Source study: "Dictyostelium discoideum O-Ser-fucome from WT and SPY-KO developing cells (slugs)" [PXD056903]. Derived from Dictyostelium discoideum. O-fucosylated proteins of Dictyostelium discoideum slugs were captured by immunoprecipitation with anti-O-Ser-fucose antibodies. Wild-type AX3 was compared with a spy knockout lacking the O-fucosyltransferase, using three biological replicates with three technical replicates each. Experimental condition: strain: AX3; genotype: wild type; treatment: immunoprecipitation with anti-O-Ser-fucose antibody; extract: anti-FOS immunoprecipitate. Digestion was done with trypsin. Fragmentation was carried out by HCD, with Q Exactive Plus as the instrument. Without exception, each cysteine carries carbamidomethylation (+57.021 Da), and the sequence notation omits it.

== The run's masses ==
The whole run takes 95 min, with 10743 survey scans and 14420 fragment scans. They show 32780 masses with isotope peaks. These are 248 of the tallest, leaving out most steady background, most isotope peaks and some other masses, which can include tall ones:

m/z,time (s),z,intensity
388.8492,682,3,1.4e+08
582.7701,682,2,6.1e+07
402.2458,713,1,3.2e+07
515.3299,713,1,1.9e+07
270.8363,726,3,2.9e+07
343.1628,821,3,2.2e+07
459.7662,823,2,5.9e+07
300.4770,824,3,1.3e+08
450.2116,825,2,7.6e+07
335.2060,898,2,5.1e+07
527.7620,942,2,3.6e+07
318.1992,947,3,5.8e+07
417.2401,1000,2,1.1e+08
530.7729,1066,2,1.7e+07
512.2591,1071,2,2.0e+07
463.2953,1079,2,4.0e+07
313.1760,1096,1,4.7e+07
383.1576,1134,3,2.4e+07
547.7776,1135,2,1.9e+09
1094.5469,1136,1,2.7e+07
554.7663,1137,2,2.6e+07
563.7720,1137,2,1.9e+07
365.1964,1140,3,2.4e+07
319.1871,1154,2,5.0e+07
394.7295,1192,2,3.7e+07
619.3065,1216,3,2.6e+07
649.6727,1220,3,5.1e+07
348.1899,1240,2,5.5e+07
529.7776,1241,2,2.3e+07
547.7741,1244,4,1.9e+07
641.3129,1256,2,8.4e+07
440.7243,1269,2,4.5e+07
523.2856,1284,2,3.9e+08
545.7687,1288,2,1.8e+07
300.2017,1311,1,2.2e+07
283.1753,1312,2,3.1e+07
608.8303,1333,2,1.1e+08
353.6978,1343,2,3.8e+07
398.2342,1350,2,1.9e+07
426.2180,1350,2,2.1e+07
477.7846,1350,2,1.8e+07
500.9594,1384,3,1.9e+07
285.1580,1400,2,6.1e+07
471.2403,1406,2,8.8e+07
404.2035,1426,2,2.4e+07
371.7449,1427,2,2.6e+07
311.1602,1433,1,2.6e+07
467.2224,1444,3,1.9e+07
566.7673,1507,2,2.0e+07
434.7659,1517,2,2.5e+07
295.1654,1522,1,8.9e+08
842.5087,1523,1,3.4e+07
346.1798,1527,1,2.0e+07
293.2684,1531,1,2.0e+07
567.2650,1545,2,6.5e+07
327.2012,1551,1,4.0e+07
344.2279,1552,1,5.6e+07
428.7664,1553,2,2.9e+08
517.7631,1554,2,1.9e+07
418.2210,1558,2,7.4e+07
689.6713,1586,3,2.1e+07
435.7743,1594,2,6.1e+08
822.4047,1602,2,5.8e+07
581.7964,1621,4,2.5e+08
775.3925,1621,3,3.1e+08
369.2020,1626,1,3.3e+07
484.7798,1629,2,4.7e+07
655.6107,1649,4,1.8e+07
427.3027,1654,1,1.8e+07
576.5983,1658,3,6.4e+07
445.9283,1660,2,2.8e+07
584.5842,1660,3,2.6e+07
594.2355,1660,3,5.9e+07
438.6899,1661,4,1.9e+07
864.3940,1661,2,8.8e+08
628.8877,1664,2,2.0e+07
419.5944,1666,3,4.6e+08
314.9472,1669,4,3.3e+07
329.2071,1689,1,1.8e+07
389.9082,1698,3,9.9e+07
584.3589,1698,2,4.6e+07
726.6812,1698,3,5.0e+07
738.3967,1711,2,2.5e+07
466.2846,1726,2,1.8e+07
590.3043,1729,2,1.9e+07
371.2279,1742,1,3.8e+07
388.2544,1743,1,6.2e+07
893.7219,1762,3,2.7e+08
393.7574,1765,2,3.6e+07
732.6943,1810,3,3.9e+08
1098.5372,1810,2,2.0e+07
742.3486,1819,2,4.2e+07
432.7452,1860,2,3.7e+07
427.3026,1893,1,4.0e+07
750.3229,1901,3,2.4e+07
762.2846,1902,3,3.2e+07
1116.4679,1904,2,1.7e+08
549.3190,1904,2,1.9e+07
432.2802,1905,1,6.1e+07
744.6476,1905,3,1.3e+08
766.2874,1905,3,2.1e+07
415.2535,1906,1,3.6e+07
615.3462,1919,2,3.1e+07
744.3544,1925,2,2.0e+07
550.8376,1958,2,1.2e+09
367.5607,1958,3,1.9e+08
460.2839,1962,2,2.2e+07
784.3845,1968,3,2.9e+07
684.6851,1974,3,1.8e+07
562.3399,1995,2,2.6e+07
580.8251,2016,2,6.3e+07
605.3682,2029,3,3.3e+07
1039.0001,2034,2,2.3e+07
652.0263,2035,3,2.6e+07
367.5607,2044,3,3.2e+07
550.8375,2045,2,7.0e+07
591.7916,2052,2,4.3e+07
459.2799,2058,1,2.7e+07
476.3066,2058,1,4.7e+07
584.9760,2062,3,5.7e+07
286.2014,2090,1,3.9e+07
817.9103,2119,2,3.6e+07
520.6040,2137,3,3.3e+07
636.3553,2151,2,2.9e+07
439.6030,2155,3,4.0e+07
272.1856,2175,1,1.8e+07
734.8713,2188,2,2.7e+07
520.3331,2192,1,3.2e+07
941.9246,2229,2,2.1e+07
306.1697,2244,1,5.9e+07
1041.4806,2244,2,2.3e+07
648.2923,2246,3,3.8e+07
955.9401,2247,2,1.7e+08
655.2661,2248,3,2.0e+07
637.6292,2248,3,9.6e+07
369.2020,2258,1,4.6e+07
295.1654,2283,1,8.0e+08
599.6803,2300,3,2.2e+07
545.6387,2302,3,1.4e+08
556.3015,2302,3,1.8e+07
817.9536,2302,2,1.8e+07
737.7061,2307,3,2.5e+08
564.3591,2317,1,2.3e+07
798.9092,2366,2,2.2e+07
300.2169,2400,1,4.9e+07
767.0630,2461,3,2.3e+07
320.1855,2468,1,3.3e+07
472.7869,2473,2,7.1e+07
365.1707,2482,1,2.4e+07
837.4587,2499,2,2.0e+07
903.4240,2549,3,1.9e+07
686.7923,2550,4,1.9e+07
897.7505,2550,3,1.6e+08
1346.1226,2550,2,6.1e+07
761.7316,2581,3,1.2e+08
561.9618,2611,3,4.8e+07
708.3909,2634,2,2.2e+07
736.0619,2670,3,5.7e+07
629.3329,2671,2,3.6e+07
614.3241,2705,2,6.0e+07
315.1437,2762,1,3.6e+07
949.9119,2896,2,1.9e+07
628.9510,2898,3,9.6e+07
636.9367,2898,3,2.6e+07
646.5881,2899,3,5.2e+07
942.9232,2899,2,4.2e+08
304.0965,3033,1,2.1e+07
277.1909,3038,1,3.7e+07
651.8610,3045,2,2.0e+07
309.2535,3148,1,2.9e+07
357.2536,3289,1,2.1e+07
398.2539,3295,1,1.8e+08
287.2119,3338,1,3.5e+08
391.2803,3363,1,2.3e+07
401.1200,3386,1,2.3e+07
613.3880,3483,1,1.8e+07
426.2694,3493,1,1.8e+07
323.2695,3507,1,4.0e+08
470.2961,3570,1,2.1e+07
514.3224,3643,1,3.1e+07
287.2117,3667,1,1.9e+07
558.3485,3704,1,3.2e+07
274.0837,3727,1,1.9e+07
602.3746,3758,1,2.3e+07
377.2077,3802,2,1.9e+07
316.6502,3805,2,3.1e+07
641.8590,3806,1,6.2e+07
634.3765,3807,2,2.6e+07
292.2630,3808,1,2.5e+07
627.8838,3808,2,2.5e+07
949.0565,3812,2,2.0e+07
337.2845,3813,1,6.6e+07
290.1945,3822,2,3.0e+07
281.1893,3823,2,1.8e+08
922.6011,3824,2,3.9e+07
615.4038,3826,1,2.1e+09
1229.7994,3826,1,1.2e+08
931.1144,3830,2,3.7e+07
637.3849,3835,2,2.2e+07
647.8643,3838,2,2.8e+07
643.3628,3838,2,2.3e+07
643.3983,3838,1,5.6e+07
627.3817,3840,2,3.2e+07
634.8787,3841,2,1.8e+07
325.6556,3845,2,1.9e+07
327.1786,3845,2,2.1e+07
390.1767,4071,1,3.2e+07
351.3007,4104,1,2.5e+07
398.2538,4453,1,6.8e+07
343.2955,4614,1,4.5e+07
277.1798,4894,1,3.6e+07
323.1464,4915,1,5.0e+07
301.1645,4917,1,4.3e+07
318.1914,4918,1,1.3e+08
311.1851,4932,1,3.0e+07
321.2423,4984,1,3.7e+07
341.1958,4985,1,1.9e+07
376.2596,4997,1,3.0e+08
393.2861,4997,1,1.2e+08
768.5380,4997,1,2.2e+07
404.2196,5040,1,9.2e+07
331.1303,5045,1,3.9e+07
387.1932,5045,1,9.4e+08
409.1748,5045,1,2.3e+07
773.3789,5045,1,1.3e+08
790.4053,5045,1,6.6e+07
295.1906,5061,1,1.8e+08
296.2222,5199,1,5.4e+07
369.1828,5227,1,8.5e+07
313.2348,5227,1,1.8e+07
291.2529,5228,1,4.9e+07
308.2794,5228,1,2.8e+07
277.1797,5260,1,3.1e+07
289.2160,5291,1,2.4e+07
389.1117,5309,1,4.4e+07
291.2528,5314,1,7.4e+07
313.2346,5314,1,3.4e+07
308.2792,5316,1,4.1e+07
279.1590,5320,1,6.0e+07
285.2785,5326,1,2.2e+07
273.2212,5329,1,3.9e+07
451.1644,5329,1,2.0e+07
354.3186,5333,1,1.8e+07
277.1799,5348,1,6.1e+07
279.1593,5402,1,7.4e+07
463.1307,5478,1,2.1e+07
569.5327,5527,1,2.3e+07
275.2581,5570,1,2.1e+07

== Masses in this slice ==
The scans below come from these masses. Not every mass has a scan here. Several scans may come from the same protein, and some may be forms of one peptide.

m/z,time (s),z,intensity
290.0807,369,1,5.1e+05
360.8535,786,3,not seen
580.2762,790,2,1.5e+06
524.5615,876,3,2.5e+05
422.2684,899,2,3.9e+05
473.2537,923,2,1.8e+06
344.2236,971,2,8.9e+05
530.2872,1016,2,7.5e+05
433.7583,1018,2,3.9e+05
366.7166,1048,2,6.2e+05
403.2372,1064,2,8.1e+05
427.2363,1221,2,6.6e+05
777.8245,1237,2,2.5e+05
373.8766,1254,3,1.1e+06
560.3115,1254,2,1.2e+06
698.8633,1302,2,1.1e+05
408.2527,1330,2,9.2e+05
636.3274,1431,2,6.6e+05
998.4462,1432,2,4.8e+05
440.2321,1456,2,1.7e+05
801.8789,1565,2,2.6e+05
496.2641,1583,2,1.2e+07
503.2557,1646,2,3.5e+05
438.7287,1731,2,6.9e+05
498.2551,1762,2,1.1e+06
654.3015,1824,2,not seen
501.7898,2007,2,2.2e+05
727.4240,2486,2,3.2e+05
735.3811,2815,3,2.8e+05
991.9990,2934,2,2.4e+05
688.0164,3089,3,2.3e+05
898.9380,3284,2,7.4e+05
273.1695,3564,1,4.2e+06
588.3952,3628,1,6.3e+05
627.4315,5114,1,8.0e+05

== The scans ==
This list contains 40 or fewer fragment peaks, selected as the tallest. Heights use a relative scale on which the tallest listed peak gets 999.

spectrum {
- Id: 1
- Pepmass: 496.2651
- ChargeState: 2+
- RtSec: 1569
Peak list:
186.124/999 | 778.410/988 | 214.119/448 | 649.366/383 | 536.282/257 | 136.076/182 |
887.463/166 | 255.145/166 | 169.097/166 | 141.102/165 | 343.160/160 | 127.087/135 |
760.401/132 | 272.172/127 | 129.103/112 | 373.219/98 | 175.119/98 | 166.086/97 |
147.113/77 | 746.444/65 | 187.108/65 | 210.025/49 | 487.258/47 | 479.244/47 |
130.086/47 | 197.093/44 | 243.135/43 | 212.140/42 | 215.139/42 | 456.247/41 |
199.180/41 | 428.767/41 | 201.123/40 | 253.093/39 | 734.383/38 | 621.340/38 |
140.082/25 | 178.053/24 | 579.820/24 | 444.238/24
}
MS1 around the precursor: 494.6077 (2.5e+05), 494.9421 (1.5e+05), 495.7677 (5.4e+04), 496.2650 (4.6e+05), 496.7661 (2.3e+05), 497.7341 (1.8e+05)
Putative peptide: NVELYTPR (confident, 99%)
From: Small ribosomal subunit protein eS21 (rps21, Q54BN4)
Fragment matches: 175.119 y1, 272.172 y2, 373.219 y3, 536.282 y4, 649.366 y5, 778.410 y6, 214.119 b2, 343.160 b3, 456.247 b4, 255.145 y2-NH3, 760.401 y6-H2O, 197.093 b2-NH3, 186.124 a2, 487.258 prec-H2O^2, 215.139 internal EL-CO, 243.135 internal EL, 136.076 imm. Y

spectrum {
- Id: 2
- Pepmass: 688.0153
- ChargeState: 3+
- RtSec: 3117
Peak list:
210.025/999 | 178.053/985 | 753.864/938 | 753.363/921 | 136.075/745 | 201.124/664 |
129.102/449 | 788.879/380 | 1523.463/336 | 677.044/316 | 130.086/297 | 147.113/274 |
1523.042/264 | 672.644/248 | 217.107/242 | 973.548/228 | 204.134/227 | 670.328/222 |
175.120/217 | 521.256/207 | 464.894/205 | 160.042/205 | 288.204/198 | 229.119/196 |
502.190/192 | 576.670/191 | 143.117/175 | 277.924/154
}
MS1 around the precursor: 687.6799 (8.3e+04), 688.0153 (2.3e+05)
Putative peptide: no reliable match

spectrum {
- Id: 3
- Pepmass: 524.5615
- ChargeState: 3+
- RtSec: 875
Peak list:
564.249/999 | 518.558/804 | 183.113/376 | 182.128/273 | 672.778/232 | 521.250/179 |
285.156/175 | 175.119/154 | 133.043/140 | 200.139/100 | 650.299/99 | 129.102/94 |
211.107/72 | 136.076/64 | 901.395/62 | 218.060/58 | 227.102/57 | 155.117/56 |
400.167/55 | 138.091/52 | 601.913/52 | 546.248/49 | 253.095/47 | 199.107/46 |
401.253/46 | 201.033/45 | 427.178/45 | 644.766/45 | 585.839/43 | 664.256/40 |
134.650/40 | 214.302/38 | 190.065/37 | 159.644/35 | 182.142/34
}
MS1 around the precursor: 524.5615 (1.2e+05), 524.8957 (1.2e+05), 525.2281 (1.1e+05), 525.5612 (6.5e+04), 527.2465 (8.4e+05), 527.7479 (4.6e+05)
Putative peptide: QVGCPENHECVSR (confident, 99%)
From: Spore coat protein SP85 (pspB, P54704)
Fragment matches: 175.119 y1, 521.250 y4, 650.299 y5, 901.395 y7, 564.249 y9^2, 672.778 y11^2, 285.156 b3, 664.256 y11-NH3^2, 211.107 b2-NH3, 427.178 b4-H2O, 200.139 a2, 518.558 prec-H2O^3, 190.065 internal GC-CO, 199.107 internal PE-CO, 218.060 internal GC, 227.102 internal PE, 133.043 imm. C(cam)

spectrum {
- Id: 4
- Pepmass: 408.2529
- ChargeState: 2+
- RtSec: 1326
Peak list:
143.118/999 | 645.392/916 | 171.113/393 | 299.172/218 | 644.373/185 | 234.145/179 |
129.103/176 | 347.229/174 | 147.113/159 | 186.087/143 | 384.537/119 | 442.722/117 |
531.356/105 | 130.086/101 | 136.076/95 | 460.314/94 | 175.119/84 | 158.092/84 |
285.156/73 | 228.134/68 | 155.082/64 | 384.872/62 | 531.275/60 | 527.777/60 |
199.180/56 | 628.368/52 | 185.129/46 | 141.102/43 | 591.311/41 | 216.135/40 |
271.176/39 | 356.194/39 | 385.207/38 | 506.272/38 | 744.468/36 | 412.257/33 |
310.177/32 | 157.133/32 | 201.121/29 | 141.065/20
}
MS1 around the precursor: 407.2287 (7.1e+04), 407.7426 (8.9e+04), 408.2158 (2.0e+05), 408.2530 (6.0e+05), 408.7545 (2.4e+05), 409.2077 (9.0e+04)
Putative peptide: AVNAILSK (confident, 99%)
From: Copper transport protein ATOX1 homolog (atox1, Q54PZ2)
Fragment matches: 147.113 y1, 234.145 y2, 347.229 y3, 460.314 y4, 531.356 y5, 645.392 y6, 744.468 y7, 171.113 b2, 285.156 b3, 356.194 b4, 129.103 y1-H2O, 130.086 y1-NH3, 216.135 y2-H2O, 628.368 y6-NH3, 143.118 a2, 157.133 internal AI-CO, 158.092 internal NA-CO, 185.129 internal AI, 186.087 internal NA, 201.121 internal LS, 299.172 internal NAI, 412.257 internal NAIL

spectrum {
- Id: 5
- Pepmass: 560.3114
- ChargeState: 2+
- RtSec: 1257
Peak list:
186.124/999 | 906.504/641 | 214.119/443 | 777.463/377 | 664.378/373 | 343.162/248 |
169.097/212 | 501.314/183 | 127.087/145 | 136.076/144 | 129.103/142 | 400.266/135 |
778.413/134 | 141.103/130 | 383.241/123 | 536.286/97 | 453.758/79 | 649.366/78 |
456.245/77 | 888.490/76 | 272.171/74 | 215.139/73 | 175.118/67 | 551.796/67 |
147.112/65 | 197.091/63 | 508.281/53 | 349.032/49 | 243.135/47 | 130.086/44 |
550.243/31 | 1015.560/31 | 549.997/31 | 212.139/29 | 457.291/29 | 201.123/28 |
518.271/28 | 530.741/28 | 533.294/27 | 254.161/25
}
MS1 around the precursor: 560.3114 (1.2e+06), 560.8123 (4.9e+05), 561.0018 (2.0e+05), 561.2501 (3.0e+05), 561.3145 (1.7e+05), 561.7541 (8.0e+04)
Compared with scan 1, this peptide measures about 128.09 Da heavier. Shared peaks include scan 1's b2, b3 and b4. Moved by the same mass: scan 1's y2 to 400.266 (y3 here), y3 to 501.314 (y4 here), y4 to 664.378 (y5 here), y5 to 777.463 (y6 here), y6 to 906.504 (y7 here).
Putative peptide: NVELYTPRK (confident, 99%)
From: Small ribosomal subunit protein eS21 (rps21, Q54BN4)
Fragment matches: 147.112 y1, 400.266 y3, 501.314 y4, 664.378 y5, 777.463 y6, 906.504 y7, 453.758 y7^2, 214.119 b2, 343.162 b3, 456.245 b4, 129.103 y1-H2O, 130.086 y1-NH3, 383.241 y3-NH3, 888.490 y7-H2O, 197.091 b2-NH3, 186.124 a2, 551.796 prec-NH3^2, 215.139 internal EL-CO, 243.135 internal EL, 254.161 internal PR, 518.271 internal YTPR, 136.076 imm. Y

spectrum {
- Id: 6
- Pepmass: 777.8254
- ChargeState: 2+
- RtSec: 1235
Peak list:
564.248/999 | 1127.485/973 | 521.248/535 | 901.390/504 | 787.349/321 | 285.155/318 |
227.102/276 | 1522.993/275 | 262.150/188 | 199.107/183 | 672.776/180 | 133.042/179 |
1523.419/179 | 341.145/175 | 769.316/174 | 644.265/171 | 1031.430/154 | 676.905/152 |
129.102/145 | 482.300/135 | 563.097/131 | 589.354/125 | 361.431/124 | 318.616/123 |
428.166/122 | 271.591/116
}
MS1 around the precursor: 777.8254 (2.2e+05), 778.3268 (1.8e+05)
Against scan 3, this peptide measures about 17.03 Da lighter. Recurring here: scan 3's y4, y7, y9^2 and y11^2.
Putative peptide: (pyro)-QVGCPENHECVSR (confident, 99%)
From: Spore coat protein SP85 (pspB, P54704)
Fragment matches: 262.150 y2, 521.248 y4, 787.349 y6, 901.390 y7, 1127.485 y9, 564.248 y9^2, 644.265 y10^2, 672.776 y11^2, 769.316 prec-NH3^2, 199.107 internal PE-CO, 227.102 internal PE, 341.145 internal PEN, 133.042 imm. C(cam)

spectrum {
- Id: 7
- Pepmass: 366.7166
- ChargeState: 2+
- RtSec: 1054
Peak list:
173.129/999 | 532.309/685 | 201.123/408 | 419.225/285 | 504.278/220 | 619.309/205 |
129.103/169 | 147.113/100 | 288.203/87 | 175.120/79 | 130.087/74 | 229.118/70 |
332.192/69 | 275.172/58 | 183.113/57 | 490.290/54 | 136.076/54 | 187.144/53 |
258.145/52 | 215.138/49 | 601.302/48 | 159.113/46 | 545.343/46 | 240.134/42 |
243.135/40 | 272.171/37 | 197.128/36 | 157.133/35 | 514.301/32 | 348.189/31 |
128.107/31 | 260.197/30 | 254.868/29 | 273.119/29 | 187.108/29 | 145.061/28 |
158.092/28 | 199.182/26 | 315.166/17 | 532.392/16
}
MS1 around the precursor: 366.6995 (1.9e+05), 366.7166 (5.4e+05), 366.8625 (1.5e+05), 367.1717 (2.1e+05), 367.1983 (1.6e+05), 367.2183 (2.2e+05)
Putative peptide: SLLSGQK (fairly confident, 95%)
From: Large ribosomal subunit protein uL13 (rpl13a, Q553M7)
Fragment matches: 147.113 y1, 275.172 y2, 332.192 y3, 419.225 y4, 532.309 y5, 201.123 b2, 129.103 y1-H2O, 130.087 y1-NH3, 258.145 y2-NH3, 315.166 y3-NH3, 514.301 y5-H2O, 183.113 b2-H2O, 173.129 a2, 145.061 internal SG, 273.119 internal SGQ

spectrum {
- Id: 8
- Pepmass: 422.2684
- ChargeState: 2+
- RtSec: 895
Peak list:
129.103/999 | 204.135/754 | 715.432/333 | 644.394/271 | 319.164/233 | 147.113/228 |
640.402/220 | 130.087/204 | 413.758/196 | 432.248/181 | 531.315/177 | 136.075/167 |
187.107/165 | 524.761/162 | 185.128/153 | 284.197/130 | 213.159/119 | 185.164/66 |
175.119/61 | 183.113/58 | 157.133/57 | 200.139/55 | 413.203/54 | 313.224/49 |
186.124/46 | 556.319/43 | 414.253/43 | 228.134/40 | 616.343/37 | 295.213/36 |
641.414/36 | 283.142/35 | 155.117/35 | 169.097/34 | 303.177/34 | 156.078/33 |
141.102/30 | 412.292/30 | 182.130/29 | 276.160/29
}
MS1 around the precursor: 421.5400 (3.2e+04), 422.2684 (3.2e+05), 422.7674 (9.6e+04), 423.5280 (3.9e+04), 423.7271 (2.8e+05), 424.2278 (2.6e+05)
Putative peptide: KAIVIDGK (confident, 99%)
From: Large ribosomal subunit protein uL13 (rpl13a, Q553M7)
Fragment matches: 147.113 y1, 204.135 y2, 319.164 y3, 432.248 y4, 531.315 y5, 644.394 y6, 715.432 y7, 200.139 b2, 313.224 b3, 412.292 b4, 640.402 b6, 129.103 y1-H2O, 130.087 y1-NH3, 186.124 y2-H2O, 187.107 y2-NH3, 182.130 b2-H2O, 183.113 b2-NH3, 295.213 b3-H2O, 413.758 prec-NH3^2, 157.133 internal AI-CO, 185.128 internal AI, 185.164 internal IV-CO, 213.159 internal IV, 284.197 internal AIV

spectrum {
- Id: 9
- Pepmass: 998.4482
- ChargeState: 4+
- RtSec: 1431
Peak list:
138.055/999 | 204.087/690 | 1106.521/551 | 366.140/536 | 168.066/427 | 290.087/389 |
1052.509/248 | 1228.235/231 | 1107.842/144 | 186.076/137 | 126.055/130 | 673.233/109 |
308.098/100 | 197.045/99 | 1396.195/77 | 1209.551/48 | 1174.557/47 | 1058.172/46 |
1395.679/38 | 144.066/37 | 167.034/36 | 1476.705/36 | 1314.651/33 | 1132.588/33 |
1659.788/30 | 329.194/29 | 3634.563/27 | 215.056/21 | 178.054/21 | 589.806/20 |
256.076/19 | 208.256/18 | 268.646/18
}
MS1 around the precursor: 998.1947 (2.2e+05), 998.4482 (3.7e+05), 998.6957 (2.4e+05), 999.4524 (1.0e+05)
Putative peptide: no peptide assigned

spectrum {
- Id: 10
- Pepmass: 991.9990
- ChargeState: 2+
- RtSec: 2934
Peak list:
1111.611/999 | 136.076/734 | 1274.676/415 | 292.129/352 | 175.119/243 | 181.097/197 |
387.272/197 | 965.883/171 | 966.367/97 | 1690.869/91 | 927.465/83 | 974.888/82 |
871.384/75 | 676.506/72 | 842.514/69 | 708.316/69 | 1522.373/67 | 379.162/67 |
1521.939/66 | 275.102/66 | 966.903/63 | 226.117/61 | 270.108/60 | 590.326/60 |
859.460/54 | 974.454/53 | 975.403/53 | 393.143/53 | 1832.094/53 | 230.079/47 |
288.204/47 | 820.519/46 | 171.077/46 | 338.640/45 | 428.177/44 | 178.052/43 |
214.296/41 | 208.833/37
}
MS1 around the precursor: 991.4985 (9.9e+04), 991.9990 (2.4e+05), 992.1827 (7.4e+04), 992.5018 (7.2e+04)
Putative peptide: YQSTEVYPGDVIQDVLR picked at isotope +1 (confident, 99%)
From: Cyclic AMP-inducible protein BP74 (cigA, P14606)
Fragment matches: 175.119 y1, 288.204 y2, 387.272 y3, 842.514 y7, 1111.611 y10, 1274.676 y11, 1690.869 y15, 292.129 b2, 379.162 b3, 708.316 b6, 871.384 b7, 275.102 b2-NH3, 270.108 internal PGD, 136.076 imm. Y

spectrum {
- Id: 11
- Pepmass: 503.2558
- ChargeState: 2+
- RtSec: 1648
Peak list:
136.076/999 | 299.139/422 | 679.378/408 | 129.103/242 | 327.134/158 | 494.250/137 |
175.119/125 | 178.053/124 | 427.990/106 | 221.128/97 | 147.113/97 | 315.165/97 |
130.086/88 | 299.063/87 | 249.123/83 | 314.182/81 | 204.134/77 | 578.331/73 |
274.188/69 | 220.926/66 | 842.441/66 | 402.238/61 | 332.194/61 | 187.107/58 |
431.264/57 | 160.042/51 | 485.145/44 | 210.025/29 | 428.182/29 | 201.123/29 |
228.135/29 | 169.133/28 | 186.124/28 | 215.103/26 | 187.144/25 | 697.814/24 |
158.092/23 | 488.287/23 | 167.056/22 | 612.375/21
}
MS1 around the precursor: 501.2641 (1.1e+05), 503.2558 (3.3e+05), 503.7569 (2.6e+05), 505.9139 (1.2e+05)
Putative peptide: YYTFVQGK (confident, 99%)
From: Spore coat protein SP85 (pspB, P54704)
Fragment matches: 147.113 y1, 204.134 y2, 332.194 y3, 431.264 y4, 578.331 y5, 679.378 y6, 842.441 y7, 327.134 b2, 428.182 b3, 129.103 y1-H2O, 130.086 y1-NH3, 186.124 y2-H2O, 187.107 y2-NH3, 314.182 y3-H2O, 315.165 y3-NH3, 299.139 a2, 494.250 prec-H2O^2, 221.128 internal TF-CO, 228.135 internal VQ, 249.123 internal TF, 136.076 imm. Y

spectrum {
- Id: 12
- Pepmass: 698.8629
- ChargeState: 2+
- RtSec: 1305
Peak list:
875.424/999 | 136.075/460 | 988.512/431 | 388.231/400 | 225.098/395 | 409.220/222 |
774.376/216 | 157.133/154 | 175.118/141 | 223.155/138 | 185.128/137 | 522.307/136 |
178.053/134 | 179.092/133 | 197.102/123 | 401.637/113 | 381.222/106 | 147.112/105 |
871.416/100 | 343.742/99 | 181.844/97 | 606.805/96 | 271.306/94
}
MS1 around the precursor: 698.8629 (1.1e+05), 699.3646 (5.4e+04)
Putative peptide: ALSHITAEADVNR (confident, 99%)
From: EARP-interacting protein homolog (eipr1, Q86A97)
Fragment matches: 175.118 y1, 388.231 y3, 774.376 y7, 875.424 y8, 988.512 y9, 606.805 y11^2, 185.128 b2, 409.220 b4, 522.307 b5, 157.133 a2, 381.222 a4, 197.102 internal SH-CO, 225.098 internal SH

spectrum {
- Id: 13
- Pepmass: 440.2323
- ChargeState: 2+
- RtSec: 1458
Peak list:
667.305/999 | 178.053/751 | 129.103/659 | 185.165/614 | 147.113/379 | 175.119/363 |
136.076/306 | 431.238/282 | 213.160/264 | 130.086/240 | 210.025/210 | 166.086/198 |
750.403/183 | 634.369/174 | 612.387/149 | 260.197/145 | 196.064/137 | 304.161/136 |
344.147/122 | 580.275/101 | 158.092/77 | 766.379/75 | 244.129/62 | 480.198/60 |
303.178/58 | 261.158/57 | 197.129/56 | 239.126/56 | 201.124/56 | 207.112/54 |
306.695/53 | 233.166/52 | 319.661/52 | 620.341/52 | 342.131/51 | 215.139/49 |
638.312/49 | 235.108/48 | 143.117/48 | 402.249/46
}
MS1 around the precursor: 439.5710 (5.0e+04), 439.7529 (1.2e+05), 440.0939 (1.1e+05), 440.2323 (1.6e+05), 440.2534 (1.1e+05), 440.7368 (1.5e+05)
Putative peptide: IVSFEER (fairly confident, 95%)
From: SnoaL-like domain-containing protein (DDB_G0279615, Q54WJ8)
Fragment matches: 175.119 y1, 304.161 y2, 580.275 y4, 667.305 y5, 766.379 y6, 213.160 b2, 158.092 y1-NH3, 185.165 a2

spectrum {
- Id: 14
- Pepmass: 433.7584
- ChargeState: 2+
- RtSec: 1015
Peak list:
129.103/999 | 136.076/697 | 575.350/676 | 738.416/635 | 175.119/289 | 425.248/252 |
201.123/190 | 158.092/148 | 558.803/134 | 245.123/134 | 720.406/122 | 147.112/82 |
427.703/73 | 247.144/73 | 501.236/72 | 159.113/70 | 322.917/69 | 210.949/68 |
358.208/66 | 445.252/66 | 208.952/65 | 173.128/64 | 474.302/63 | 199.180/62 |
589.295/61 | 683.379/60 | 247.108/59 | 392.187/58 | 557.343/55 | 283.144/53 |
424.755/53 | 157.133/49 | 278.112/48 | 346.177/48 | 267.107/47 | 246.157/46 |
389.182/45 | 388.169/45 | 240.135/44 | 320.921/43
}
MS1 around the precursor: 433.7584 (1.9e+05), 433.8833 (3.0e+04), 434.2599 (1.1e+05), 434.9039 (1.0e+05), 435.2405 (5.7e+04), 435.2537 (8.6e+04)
Putative peptide: KYTVLSR (confident, 98%)
From: Large ribosomal subunit protein uL13 (rpl13a, Q553M7)
Fragment matches: 175.119 y1, 474.302 y4, 575.350 y5, 738.416 y6, 158.092 y1-NH3, 245.123 y2-NH3, 358.208 y3-NH3, 557.343 y5-H2O, 720.406 y6-H2O, 424.755 prec-H2O^2, 425.248 prec-NH3^2, 173.128 internal TV-CO, 201.123 internal TV, 136.076 imm. Y

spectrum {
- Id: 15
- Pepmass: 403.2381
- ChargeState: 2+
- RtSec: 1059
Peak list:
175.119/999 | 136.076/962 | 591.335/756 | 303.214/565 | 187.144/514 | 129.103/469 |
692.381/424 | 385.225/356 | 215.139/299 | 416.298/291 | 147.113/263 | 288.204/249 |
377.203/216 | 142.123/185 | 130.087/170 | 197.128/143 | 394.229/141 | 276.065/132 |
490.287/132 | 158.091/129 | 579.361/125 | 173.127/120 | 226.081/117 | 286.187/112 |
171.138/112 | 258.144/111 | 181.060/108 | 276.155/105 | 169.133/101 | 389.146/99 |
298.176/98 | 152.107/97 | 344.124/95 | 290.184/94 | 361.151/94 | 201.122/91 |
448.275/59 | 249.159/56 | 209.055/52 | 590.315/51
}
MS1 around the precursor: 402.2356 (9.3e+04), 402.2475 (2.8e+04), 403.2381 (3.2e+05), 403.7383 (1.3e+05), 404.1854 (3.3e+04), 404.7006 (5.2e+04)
Putative peptide: LTTLTEK (confident, 99%)
From: Adenosylhomocysteinase (sahA, P10819)
Fragment matches: 147.113 y1, 276.155 y2, 377.203 y3, 490.287 y4, 591.335 y5, 692.381 y6, 215.139 b2, 129.103 y1-H2O, 130.087 y1-NH3, 258.144 y2-H2O, 197.128 b2-H2O, 298.176 b3-H2O, 187.144 a2, 394.229 prec-H2O^2

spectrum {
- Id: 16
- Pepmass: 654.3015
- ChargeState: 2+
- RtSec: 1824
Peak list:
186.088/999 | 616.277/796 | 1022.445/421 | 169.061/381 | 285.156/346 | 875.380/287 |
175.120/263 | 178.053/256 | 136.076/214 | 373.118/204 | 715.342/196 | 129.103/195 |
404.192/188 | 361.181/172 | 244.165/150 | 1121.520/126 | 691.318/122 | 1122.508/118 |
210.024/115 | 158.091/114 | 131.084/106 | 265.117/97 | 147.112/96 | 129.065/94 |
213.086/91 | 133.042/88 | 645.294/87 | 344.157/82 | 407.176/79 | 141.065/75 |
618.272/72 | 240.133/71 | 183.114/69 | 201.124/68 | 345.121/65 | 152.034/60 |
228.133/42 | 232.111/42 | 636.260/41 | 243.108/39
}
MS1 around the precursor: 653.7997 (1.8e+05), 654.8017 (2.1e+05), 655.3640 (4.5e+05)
Putative peptide: GQVFCVPDCPK picked at isotope +1 (confident, 99%)
From: Spore coat protein SP85 (pspB, P54704)
Fragment matches: 147.112 y1, 244.165 y2, 404.192 y3, 616.277 y5, 715.342 y6, 875.380 y7, 1022.445 y8, 1121.520 y9, 186.088 b2, 285.156 b3, 691.318 b6, 129.103 y1-H2O, 169.061 b2-NH3, 158.091 a2, 645.294 prec-NH3^2, 213.086 internal PD, 228.133 internal QV, 373.118 internal PDC, 407.176 internal VFC, 133.042 imm. C(cam)

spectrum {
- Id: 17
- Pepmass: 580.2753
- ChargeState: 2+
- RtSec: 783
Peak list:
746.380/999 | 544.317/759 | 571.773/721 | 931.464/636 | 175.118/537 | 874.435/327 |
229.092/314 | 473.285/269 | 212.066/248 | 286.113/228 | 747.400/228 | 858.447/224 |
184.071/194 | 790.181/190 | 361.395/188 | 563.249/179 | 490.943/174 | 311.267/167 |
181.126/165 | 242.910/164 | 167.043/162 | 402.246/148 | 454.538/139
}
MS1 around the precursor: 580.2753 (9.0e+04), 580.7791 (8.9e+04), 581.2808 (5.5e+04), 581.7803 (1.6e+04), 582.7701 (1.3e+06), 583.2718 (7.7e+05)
Putative peptide: NNGQSDAALNR (confident, 99%)
From: Small ribosomal subunit protein eS21 (rps21, Q54BN4)
Fragment matches: 175.118 y1, 402.246 y3, 473.285 y4, 544.317 y5, 746.380 y7, 874.435 y8, 931.464 y9, 229.092 b2, 286.113 b3, 212.066 b2-NH3, 571.773 prec-NH3^2

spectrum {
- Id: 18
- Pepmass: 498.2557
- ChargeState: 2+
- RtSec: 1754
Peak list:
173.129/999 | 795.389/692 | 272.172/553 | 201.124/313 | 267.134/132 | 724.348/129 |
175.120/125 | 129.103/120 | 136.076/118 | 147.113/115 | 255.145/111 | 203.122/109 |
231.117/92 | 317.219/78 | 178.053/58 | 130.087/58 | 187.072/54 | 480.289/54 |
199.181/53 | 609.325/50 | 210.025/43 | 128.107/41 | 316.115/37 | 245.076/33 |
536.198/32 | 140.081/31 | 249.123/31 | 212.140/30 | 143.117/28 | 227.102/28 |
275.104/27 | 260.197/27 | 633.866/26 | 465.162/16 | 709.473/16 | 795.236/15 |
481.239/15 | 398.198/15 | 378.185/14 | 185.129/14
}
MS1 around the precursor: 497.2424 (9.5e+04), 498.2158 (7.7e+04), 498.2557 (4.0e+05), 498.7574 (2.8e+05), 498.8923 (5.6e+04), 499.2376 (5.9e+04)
Putative peptide: SLADEYGIK (confident, 99%)
From: Ras-related protein Rab-8A (rab8A, P20790) (or a close relative)
Fragment matches: 147.113 y1, 260.197 y2, 317.219 y3, 609.325 y5, 724.348 y6, 795.389 y7, 398.198 y7^2, 201.124 b2, 129.103 y1-H2O, 130.087 y1-NH3, 173.129 a2, 185.129 internal LA, 187.072 internal AD, 245.076 internal DE, 316.115 internal ADE, 465.162 internal DEYG, 136.076 imm. Y

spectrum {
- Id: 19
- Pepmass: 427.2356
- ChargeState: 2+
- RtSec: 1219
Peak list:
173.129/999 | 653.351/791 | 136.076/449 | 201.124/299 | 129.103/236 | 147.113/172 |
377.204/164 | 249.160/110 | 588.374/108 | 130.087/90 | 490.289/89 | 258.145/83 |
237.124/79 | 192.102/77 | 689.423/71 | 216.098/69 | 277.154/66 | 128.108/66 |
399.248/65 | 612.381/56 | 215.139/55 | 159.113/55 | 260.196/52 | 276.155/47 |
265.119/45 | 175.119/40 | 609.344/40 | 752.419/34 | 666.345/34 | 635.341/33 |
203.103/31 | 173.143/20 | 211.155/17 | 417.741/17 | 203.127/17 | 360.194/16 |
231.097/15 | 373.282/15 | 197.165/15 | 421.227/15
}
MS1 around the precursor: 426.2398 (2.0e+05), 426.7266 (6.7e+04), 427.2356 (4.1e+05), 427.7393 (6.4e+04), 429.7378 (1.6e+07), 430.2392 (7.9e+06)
Putative peptide: TVYLTEK (confident, 99%)
From: LIM-type zinc finger-containing protein (DDB_G0290575, Q54FV6)
Fragment matches: 147.113 y1, 276.155 y2, 377.204 y3, 490.289 y4, 653.351 y5, 752.419 y6, 201.124 b2, 129.103 y1-H2O, 130.087 y1-NH3, 258.145 y2-H2O, 635.341 y5-H2O, 173.129 a2, 203.103 internal TE-CO, 215.139 internal LT, 231.097 internal TE, 249.160 internal YL-CO, 277.154 internal YL, 136.076 imm. Y

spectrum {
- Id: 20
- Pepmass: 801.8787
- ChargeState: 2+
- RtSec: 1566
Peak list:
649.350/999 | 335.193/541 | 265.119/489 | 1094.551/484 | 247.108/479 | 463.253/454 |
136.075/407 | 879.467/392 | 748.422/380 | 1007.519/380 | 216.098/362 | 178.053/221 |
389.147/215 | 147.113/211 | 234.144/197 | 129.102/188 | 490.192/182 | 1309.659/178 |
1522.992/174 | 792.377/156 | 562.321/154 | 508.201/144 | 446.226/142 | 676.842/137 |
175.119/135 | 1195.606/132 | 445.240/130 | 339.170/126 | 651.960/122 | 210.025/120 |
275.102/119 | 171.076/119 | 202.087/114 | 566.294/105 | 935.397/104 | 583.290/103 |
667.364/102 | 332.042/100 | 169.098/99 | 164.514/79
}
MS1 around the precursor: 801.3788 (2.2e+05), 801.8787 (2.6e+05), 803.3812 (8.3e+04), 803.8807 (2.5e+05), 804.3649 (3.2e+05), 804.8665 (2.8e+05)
Putative peptide: EYNTSQMVSVQTSK picked at isotope +1 (confident, 99%)
From: F-actin-capping protein subunit alpha (acpB, P13022)
Fragment matches: 147.113 y1, 234.144 y2, 335.193 y3, 463.253 y4, 562.321 y5, 649.350 y6, 748.422 y7, 879.467 y8, 1007.519 y9, 1094.551 y10, 1195.606 y11, 1309.659 y12, 508.201 b4, 129.102 y1-H2O, 445.240 y4-H2O, 446.226 y4-NH3, 275.102 b2-H2O, 389.147 b3-H2O, 490.192 b4-H2O, 935.397 b8-H2O, 265.119 a2, 792.377 prec-H2O^2, 216.098 internal NT, 136.075 imm. Y

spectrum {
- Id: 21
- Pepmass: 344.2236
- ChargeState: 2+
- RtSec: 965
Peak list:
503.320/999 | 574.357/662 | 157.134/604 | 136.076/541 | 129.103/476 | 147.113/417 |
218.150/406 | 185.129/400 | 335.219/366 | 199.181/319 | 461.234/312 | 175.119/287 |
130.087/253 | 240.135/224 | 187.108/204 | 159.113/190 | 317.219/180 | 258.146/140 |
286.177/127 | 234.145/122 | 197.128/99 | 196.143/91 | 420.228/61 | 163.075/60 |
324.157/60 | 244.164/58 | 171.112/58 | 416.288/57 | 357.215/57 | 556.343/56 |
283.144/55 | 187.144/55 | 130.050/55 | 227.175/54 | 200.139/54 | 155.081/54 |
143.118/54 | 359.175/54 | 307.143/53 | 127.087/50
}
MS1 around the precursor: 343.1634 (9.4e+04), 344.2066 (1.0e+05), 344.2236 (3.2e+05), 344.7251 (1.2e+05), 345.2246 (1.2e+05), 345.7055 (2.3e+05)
Putative peptide: LASVVAK (confident, 99%)
From: Large ribosomal subunit protein uL13 (rpl13a, Q553M7)
Fragment matches: 147.113 y1, 218.150 y2, 317.219 y3, 416.288 y4, 503.320 y5, 574.357 y6, 185.129 b2, 129.103 y1-H2O, 130.087 y1-NH3, 200.139 y2-H2O, 556.343 y6-H2O, 157.134 a2, 244.164 a3, 335.219 prec-H2O^2, 143.118 internal VA-CO, 159.113 internal SV-CO, 171.112 internal VA, 187.108 internal SV, 240.135 internal ASV-H2O, 258.146 internal ASV, 286.177 internal SVV, 357.215 internal ASVV

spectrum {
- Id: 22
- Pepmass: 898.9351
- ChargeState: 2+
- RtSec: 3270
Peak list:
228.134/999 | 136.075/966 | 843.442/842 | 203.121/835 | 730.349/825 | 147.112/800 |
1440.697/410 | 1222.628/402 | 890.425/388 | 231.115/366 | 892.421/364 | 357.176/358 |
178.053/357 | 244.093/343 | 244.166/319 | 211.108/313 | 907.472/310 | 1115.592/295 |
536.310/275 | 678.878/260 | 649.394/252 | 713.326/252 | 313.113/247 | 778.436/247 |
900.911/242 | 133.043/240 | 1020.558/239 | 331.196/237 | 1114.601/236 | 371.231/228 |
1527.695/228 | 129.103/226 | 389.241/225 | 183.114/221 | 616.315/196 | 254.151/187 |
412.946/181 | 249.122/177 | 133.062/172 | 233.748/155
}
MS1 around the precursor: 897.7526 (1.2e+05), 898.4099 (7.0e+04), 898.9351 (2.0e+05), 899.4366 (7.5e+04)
Putative peptide: INESMDSIEELFELK (confident, 99%)
From: EARP-interacting protein homolog (eipr1, Q86A97)
Fragment matches: 147.112 y1, 389.241 y3, 536.310 y4, 649.394 y5, 778.436 y6, 907.472 y7, 1020.558 y8, 1222.628 y10, 1440.697 y12, 228.134 b2, 357.176 b3, 129.103 y1-H2O, 371.231 y3-H2O, 211.108 b2-NH3, 890.425 prec-NH3^2

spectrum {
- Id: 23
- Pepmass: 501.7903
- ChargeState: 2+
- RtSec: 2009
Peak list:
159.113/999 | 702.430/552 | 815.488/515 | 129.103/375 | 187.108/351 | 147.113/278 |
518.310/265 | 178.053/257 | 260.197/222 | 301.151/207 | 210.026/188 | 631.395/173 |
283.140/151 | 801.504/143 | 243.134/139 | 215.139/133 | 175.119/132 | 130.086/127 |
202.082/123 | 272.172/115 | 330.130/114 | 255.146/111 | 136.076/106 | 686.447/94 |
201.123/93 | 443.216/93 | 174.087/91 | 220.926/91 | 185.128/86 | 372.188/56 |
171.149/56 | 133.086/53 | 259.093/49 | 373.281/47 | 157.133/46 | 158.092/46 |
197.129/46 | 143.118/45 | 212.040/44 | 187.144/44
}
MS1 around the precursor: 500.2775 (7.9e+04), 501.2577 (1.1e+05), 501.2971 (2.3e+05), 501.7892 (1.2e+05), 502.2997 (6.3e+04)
Putative peptide: NSVAIFVPR (confident, 99%)
From: UTP--glucose-1-phosphate uridylyltransferase 1 (uppA, P08800)
Fragment matches: 175.119 y1, 272.172 y2, 518.310 y4, 631.395 y5, 702.430 y6, 801.504 y7, 202.082 b2, 301.151 b3, 372.188 b4, 158.092 y1-NH3, 255.146 y2-NH3, 283.140 b3-H2O, 174.087 a2

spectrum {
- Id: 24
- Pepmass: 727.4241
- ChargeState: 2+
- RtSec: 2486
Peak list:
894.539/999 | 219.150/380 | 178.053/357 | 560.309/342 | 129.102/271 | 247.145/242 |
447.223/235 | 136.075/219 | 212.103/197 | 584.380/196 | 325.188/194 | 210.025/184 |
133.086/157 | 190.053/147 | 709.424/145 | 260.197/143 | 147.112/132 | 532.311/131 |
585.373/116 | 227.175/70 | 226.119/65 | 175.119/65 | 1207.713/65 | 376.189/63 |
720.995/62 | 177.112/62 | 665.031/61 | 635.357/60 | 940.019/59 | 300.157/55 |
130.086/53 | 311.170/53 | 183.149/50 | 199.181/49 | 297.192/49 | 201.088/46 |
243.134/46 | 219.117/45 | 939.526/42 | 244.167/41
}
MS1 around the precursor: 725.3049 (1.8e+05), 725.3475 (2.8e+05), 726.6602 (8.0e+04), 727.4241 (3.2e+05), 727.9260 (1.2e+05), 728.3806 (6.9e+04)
Putative peptide: FVEALPNVPAGVIK (confident, 99%)
From: Large ribosomal subunit protein uL30m (DDB_G0290147, Q54GH8)
Fragment matches: 147.112 y1, 260.197 y2, 584.380 y6, 894.539 y9, 1207.713 y12, 247.145 b2, 376.189 b3, 447.223 b4, 560.309 b5, 129.102 y1-H2O, 130.086 y1-NH3, 219.150 a2, 532.311 a5, 201.088 internal EA, 212.103 internal PN, 226.119 internal PAG, 300.157 internal VEA, 311.170 internal PNV, 325.188 internal LPN

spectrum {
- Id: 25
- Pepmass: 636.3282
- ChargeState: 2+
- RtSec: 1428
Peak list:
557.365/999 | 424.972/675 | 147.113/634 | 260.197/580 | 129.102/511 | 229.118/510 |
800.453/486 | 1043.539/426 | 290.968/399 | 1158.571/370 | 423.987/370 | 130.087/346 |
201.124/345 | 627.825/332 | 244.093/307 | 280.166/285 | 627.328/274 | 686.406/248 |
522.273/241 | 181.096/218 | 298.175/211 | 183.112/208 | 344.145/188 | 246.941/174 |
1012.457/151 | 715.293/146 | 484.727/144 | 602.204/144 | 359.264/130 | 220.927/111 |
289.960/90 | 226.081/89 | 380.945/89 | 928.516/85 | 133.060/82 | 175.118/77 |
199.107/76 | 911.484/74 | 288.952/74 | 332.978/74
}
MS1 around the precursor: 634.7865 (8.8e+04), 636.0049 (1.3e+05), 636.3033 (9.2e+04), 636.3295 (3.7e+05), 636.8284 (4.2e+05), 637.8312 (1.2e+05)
Putative peptide: IDDQNEPTVIK (confident, 99%)
From: EARP-interacting protein homolog (eipr1, Q86A97)
Fragment matches: 147.113 y1, 260.197 y2, 359.264 y3, 557.365 y5, 686.406 y6, 800.453 y7, 928.516 y8, 1043.539 y9, 522.273 y9^2, 1158.571 y10, 229.118 b2, 344.145 b3, 715.293 b6, 1012.457 b9, 129.102 y1-H2O, 130.087 y1-NH3, 911.484 y8-NH3, 201.124 a2, 627.328 prec-H2O^2, 627.825 prec-NH3^2, 181.096 internal PT-H2O, 199.107 internal PT, 244.093 internal DQ, 280.166 internal PTV-H2O, 298.175 internal PTV

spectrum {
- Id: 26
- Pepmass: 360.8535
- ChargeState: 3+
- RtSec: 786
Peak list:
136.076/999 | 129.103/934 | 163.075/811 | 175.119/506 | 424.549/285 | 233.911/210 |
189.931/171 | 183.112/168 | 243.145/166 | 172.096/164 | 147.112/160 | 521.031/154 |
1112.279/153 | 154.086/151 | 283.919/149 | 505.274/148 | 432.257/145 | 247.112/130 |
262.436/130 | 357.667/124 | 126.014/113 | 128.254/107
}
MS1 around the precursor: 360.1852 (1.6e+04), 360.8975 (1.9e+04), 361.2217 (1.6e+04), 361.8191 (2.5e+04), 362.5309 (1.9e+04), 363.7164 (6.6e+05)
Putative peptide: no peptide assigned

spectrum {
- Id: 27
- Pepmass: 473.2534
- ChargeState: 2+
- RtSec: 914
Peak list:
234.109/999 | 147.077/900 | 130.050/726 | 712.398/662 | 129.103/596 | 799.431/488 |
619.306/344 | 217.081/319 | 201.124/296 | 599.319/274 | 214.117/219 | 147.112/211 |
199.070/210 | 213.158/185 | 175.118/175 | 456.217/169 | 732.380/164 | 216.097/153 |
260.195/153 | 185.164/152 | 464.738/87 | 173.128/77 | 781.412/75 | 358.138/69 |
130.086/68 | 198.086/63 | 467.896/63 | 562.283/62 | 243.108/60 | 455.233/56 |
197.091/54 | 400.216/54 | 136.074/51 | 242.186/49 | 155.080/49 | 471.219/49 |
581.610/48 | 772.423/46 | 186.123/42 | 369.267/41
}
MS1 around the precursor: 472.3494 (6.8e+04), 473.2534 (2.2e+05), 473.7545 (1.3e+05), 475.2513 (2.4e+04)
Putative peptide: VNIGGTQEK (leaning, 80%)
From: LIM-type zinc finger-containing protein (DDB_G0290575, Q54FV6), if the peptide is right
Fragment matches: 147.112 y1, 562.283 y5, 619.306 y6, 732.380 y7, 214.117 b2, 129.103 y1-H2O, 130.086 y1-NH3, 197.091 b2-NH3, 186.123 a2, 464.738 prec-NH3^2

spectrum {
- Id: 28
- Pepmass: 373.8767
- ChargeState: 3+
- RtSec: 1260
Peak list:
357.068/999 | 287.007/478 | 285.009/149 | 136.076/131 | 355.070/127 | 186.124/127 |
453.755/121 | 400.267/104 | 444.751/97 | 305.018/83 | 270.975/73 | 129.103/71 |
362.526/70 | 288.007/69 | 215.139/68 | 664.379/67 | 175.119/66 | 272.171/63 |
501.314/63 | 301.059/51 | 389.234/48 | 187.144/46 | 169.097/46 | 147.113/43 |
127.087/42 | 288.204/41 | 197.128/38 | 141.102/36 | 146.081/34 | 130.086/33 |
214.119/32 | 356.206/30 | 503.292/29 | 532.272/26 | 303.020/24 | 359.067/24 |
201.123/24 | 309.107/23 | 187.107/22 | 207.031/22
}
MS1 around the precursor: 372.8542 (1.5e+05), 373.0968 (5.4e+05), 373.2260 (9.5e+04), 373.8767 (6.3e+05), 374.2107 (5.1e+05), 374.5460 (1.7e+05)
Same neutral mass as scan 5, in a different charge state and at about the same time. Shared peaks include scan 5's b2, y1, y3, y4, y5 and y7^2.
Putative peptide: NVELYTPRK (confident, 99%)
From: Small ribosomal subunit protein eS21 (rps21, Q54BN4)
Fragment matches: 147.113 y1, 400.267 y3, 501.314 y4, 664.379 y5, 389.234 y6^2, 453.755 y7^2, 503.292 y8^2, 214.119 b2, 129.103 y1-H2O, 130.086 y1-NH3, 444.751 y7-H2O^2, 186.124 a2, 136.076 imm. Y

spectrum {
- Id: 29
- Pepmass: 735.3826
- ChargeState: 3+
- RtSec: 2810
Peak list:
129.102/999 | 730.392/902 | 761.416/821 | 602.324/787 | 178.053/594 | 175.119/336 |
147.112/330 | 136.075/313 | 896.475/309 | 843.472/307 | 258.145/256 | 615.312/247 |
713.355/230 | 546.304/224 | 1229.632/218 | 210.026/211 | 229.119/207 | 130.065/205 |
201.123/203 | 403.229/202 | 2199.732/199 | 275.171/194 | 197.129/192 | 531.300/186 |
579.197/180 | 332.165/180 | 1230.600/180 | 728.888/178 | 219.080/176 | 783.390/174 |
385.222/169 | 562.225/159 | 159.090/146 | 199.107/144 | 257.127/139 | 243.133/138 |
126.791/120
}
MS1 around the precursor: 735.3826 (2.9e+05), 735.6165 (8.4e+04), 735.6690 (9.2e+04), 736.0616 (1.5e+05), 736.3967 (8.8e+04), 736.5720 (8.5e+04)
Putative peptide: IDELDKSISDLMLQAQQQK picked at isotope +1 (fairly confident, 90%)
From: Heat shock factor-binding protein 1 (DDB_G0272620, Q556J3)
Fragment matches: 147.112 y1, 275.171 y2, 403.229 y3, 602.324 y5, 730.392 y6, 843.472 y7, 229.119 b2, 1229.632 b11, 615.312 b11^2, 129.102 y1-H2O, 258.145 y2-NH3, 385.222 y3-H2O, 713.355 y6-NH3, 783.390 b7-H2O, 896.475 b8-H2O, 201.123 a2, 243.133 internal EL, 257.127 internal QQ

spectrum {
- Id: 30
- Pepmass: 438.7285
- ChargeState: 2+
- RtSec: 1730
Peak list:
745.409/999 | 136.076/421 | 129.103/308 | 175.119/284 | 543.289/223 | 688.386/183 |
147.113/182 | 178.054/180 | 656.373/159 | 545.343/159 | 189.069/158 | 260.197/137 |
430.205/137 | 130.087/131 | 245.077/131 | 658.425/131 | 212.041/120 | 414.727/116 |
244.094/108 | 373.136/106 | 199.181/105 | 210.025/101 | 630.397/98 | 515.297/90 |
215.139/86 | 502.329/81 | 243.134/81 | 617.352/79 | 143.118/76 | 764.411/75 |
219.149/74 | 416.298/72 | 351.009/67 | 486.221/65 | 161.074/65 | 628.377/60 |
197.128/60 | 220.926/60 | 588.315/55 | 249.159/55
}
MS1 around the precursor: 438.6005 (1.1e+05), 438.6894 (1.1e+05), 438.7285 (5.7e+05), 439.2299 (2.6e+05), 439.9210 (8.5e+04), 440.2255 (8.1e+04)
Putative peptide: MGADELLK (confident, 99%)
From: Copper transport protein ATOX1 homolog (atox1, Q54PZ2)
Fragment matches: 147.113 y1, 260.197 y2, 617.352 y5, 688.386 y6, 745.409 y7, 189.069 b2, 129.103 y1-H2O, 130.087 y1-NH3, 161.074 a2, 244.094 internal GAD, 373.136 internal GADE

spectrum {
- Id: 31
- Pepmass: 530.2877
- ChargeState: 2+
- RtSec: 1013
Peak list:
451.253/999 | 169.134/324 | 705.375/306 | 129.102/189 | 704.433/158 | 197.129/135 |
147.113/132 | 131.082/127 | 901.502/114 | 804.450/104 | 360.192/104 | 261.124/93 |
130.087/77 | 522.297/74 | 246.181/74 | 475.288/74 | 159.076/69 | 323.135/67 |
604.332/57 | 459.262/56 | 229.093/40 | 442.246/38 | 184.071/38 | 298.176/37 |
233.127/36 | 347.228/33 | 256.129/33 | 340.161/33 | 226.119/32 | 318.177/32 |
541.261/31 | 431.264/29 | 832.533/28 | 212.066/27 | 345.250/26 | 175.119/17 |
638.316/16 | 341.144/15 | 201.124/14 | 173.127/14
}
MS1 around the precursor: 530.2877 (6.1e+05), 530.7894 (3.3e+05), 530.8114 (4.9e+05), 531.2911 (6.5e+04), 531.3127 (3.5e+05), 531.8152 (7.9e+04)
Putative peptide: SAPVTEGATVK (confident, 99%)
From: Actobindin-B/C (abnB, Q55DU1)
Fragment matches: 147.113 y1, 246.181 y2, 347.228 y3, 475.288 y5, 604.332 y6, 705.375 y7, 804.450 y8, 901.502 y9, 451.253 y9^2, 159.076 b2, 256.129 b3, 129.102 y1-H2O, 130.087 y1-NH3, 442.246 y9-H2O^2, 131.082 a2, 169.134 internal PV-CO, 173.127 internal VT-CO, 197.129 internal PV, 201.124 internal VT, 298.176 internal PVT

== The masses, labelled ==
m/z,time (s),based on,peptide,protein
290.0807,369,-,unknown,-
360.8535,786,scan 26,unknown,-
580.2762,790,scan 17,NNGQSDAALNR,rps21
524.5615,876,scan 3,QVGCPENHECVSR,pspB
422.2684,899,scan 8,KAIVIDGK,rpl13a
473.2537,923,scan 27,VNIGGTQEK (uncertain),"LIM-type zinc finger-containing protein (Q54FV6), if the peptide is right"
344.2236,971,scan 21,LASVVAK,rpl13a
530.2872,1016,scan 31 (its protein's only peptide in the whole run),SAPVTEGATVK,abnB (rests on one peptide)
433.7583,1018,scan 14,KYTVLSR,rpl13a
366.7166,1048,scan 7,SLLSGQK,rpl13a
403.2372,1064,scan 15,LTTLTEK,sahA
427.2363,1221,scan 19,TVYLTEK,LIM-type zinc finger-containing protein (Q54FV6)
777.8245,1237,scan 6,(pyro)-QVGCPENHECVSR,pspB
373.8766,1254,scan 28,NVELYTPRK,rps21
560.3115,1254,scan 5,NVELYTPRK,rps21
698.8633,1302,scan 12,ALSHITAEADVNR,eipr1
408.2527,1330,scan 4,AVNAILSK,atox1
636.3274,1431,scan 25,IDDQNEPTVIK,eipr1
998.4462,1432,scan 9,unknown,-
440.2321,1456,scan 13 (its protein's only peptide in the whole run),IVSFEER,SnoaL-like domain-containing protein (Q54WJ8) (rests on one peptide)
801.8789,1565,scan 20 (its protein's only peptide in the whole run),EYNTSQMVSVQTSK picked at isotope +1,acpB (rests on one peptide)
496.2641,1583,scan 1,NVELYTPR,rps21
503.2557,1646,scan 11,YYTFVQGK,pspB
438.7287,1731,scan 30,MGADELLK,atox1
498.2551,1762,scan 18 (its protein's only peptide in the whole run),SLADEYGIK,rab8A (or a close relative) (rests on one peptide)
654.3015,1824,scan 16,GQVFCVPDCPK picked at isotope +1,pspB
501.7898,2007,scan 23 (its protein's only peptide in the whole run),NSVAIFVPR,uppA (rests on one peptide)
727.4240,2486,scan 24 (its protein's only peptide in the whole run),FVEALPNVPAGVIK,Large ribosomal subunit protein uL30m (Q54GH8) (rests on one peptide)
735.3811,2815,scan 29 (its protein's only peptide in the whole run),IDELDKSISDLMLQAQQQK picked at isotope +1,Heat shock factor-binding protein 1 (Q556J3) (rests on one peptide)
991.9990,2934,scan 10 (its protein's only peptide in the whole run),YQSTEVYPGDVIQDVLR picked at isotope +1,cigA (rests on one peptide)
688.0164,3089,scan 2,unknown,-
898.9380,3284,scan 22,INESMDSIEELFELK,eipr1
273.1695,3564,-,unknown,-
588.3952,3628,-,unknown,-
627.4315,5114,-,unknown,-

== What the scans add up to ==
- Scans 1, 5, 17 and 28: 3 peptides of Small ribosomal subunit protein eS21 (rps21, Q54BN4). These scans cover residues 5-13 and 57-67 of its 78 residues.
- Scans 3, 6, 11 and 16: 3 peptides of Spore coat protein SP85 (pspB, P54704). These scans cover residues 131-138, 418-428 and 433-445 of its 532 residues.
- Scans 4 and 30: 2 peptides of Copper transport protein ATOX1 homolog (atox1, Q54PZ2). These scans cover residues 17-24 and 47-54 of its 67 residues.
- Scans 7, 8, 14 and 21: 4 peptides of Large ribosomal subunit protein uL13 (rpl13a, Q553M7). These scans cover residues 5-12, 19-32 and 134-140 of its 187 residues.
- Scans 12, 22 and 25: 3 peptides of EARP-interacting protein homolog (eipr1, Q86A97). These scans cover residues 22-34, 123-137 and 171-181 of its 400 residues.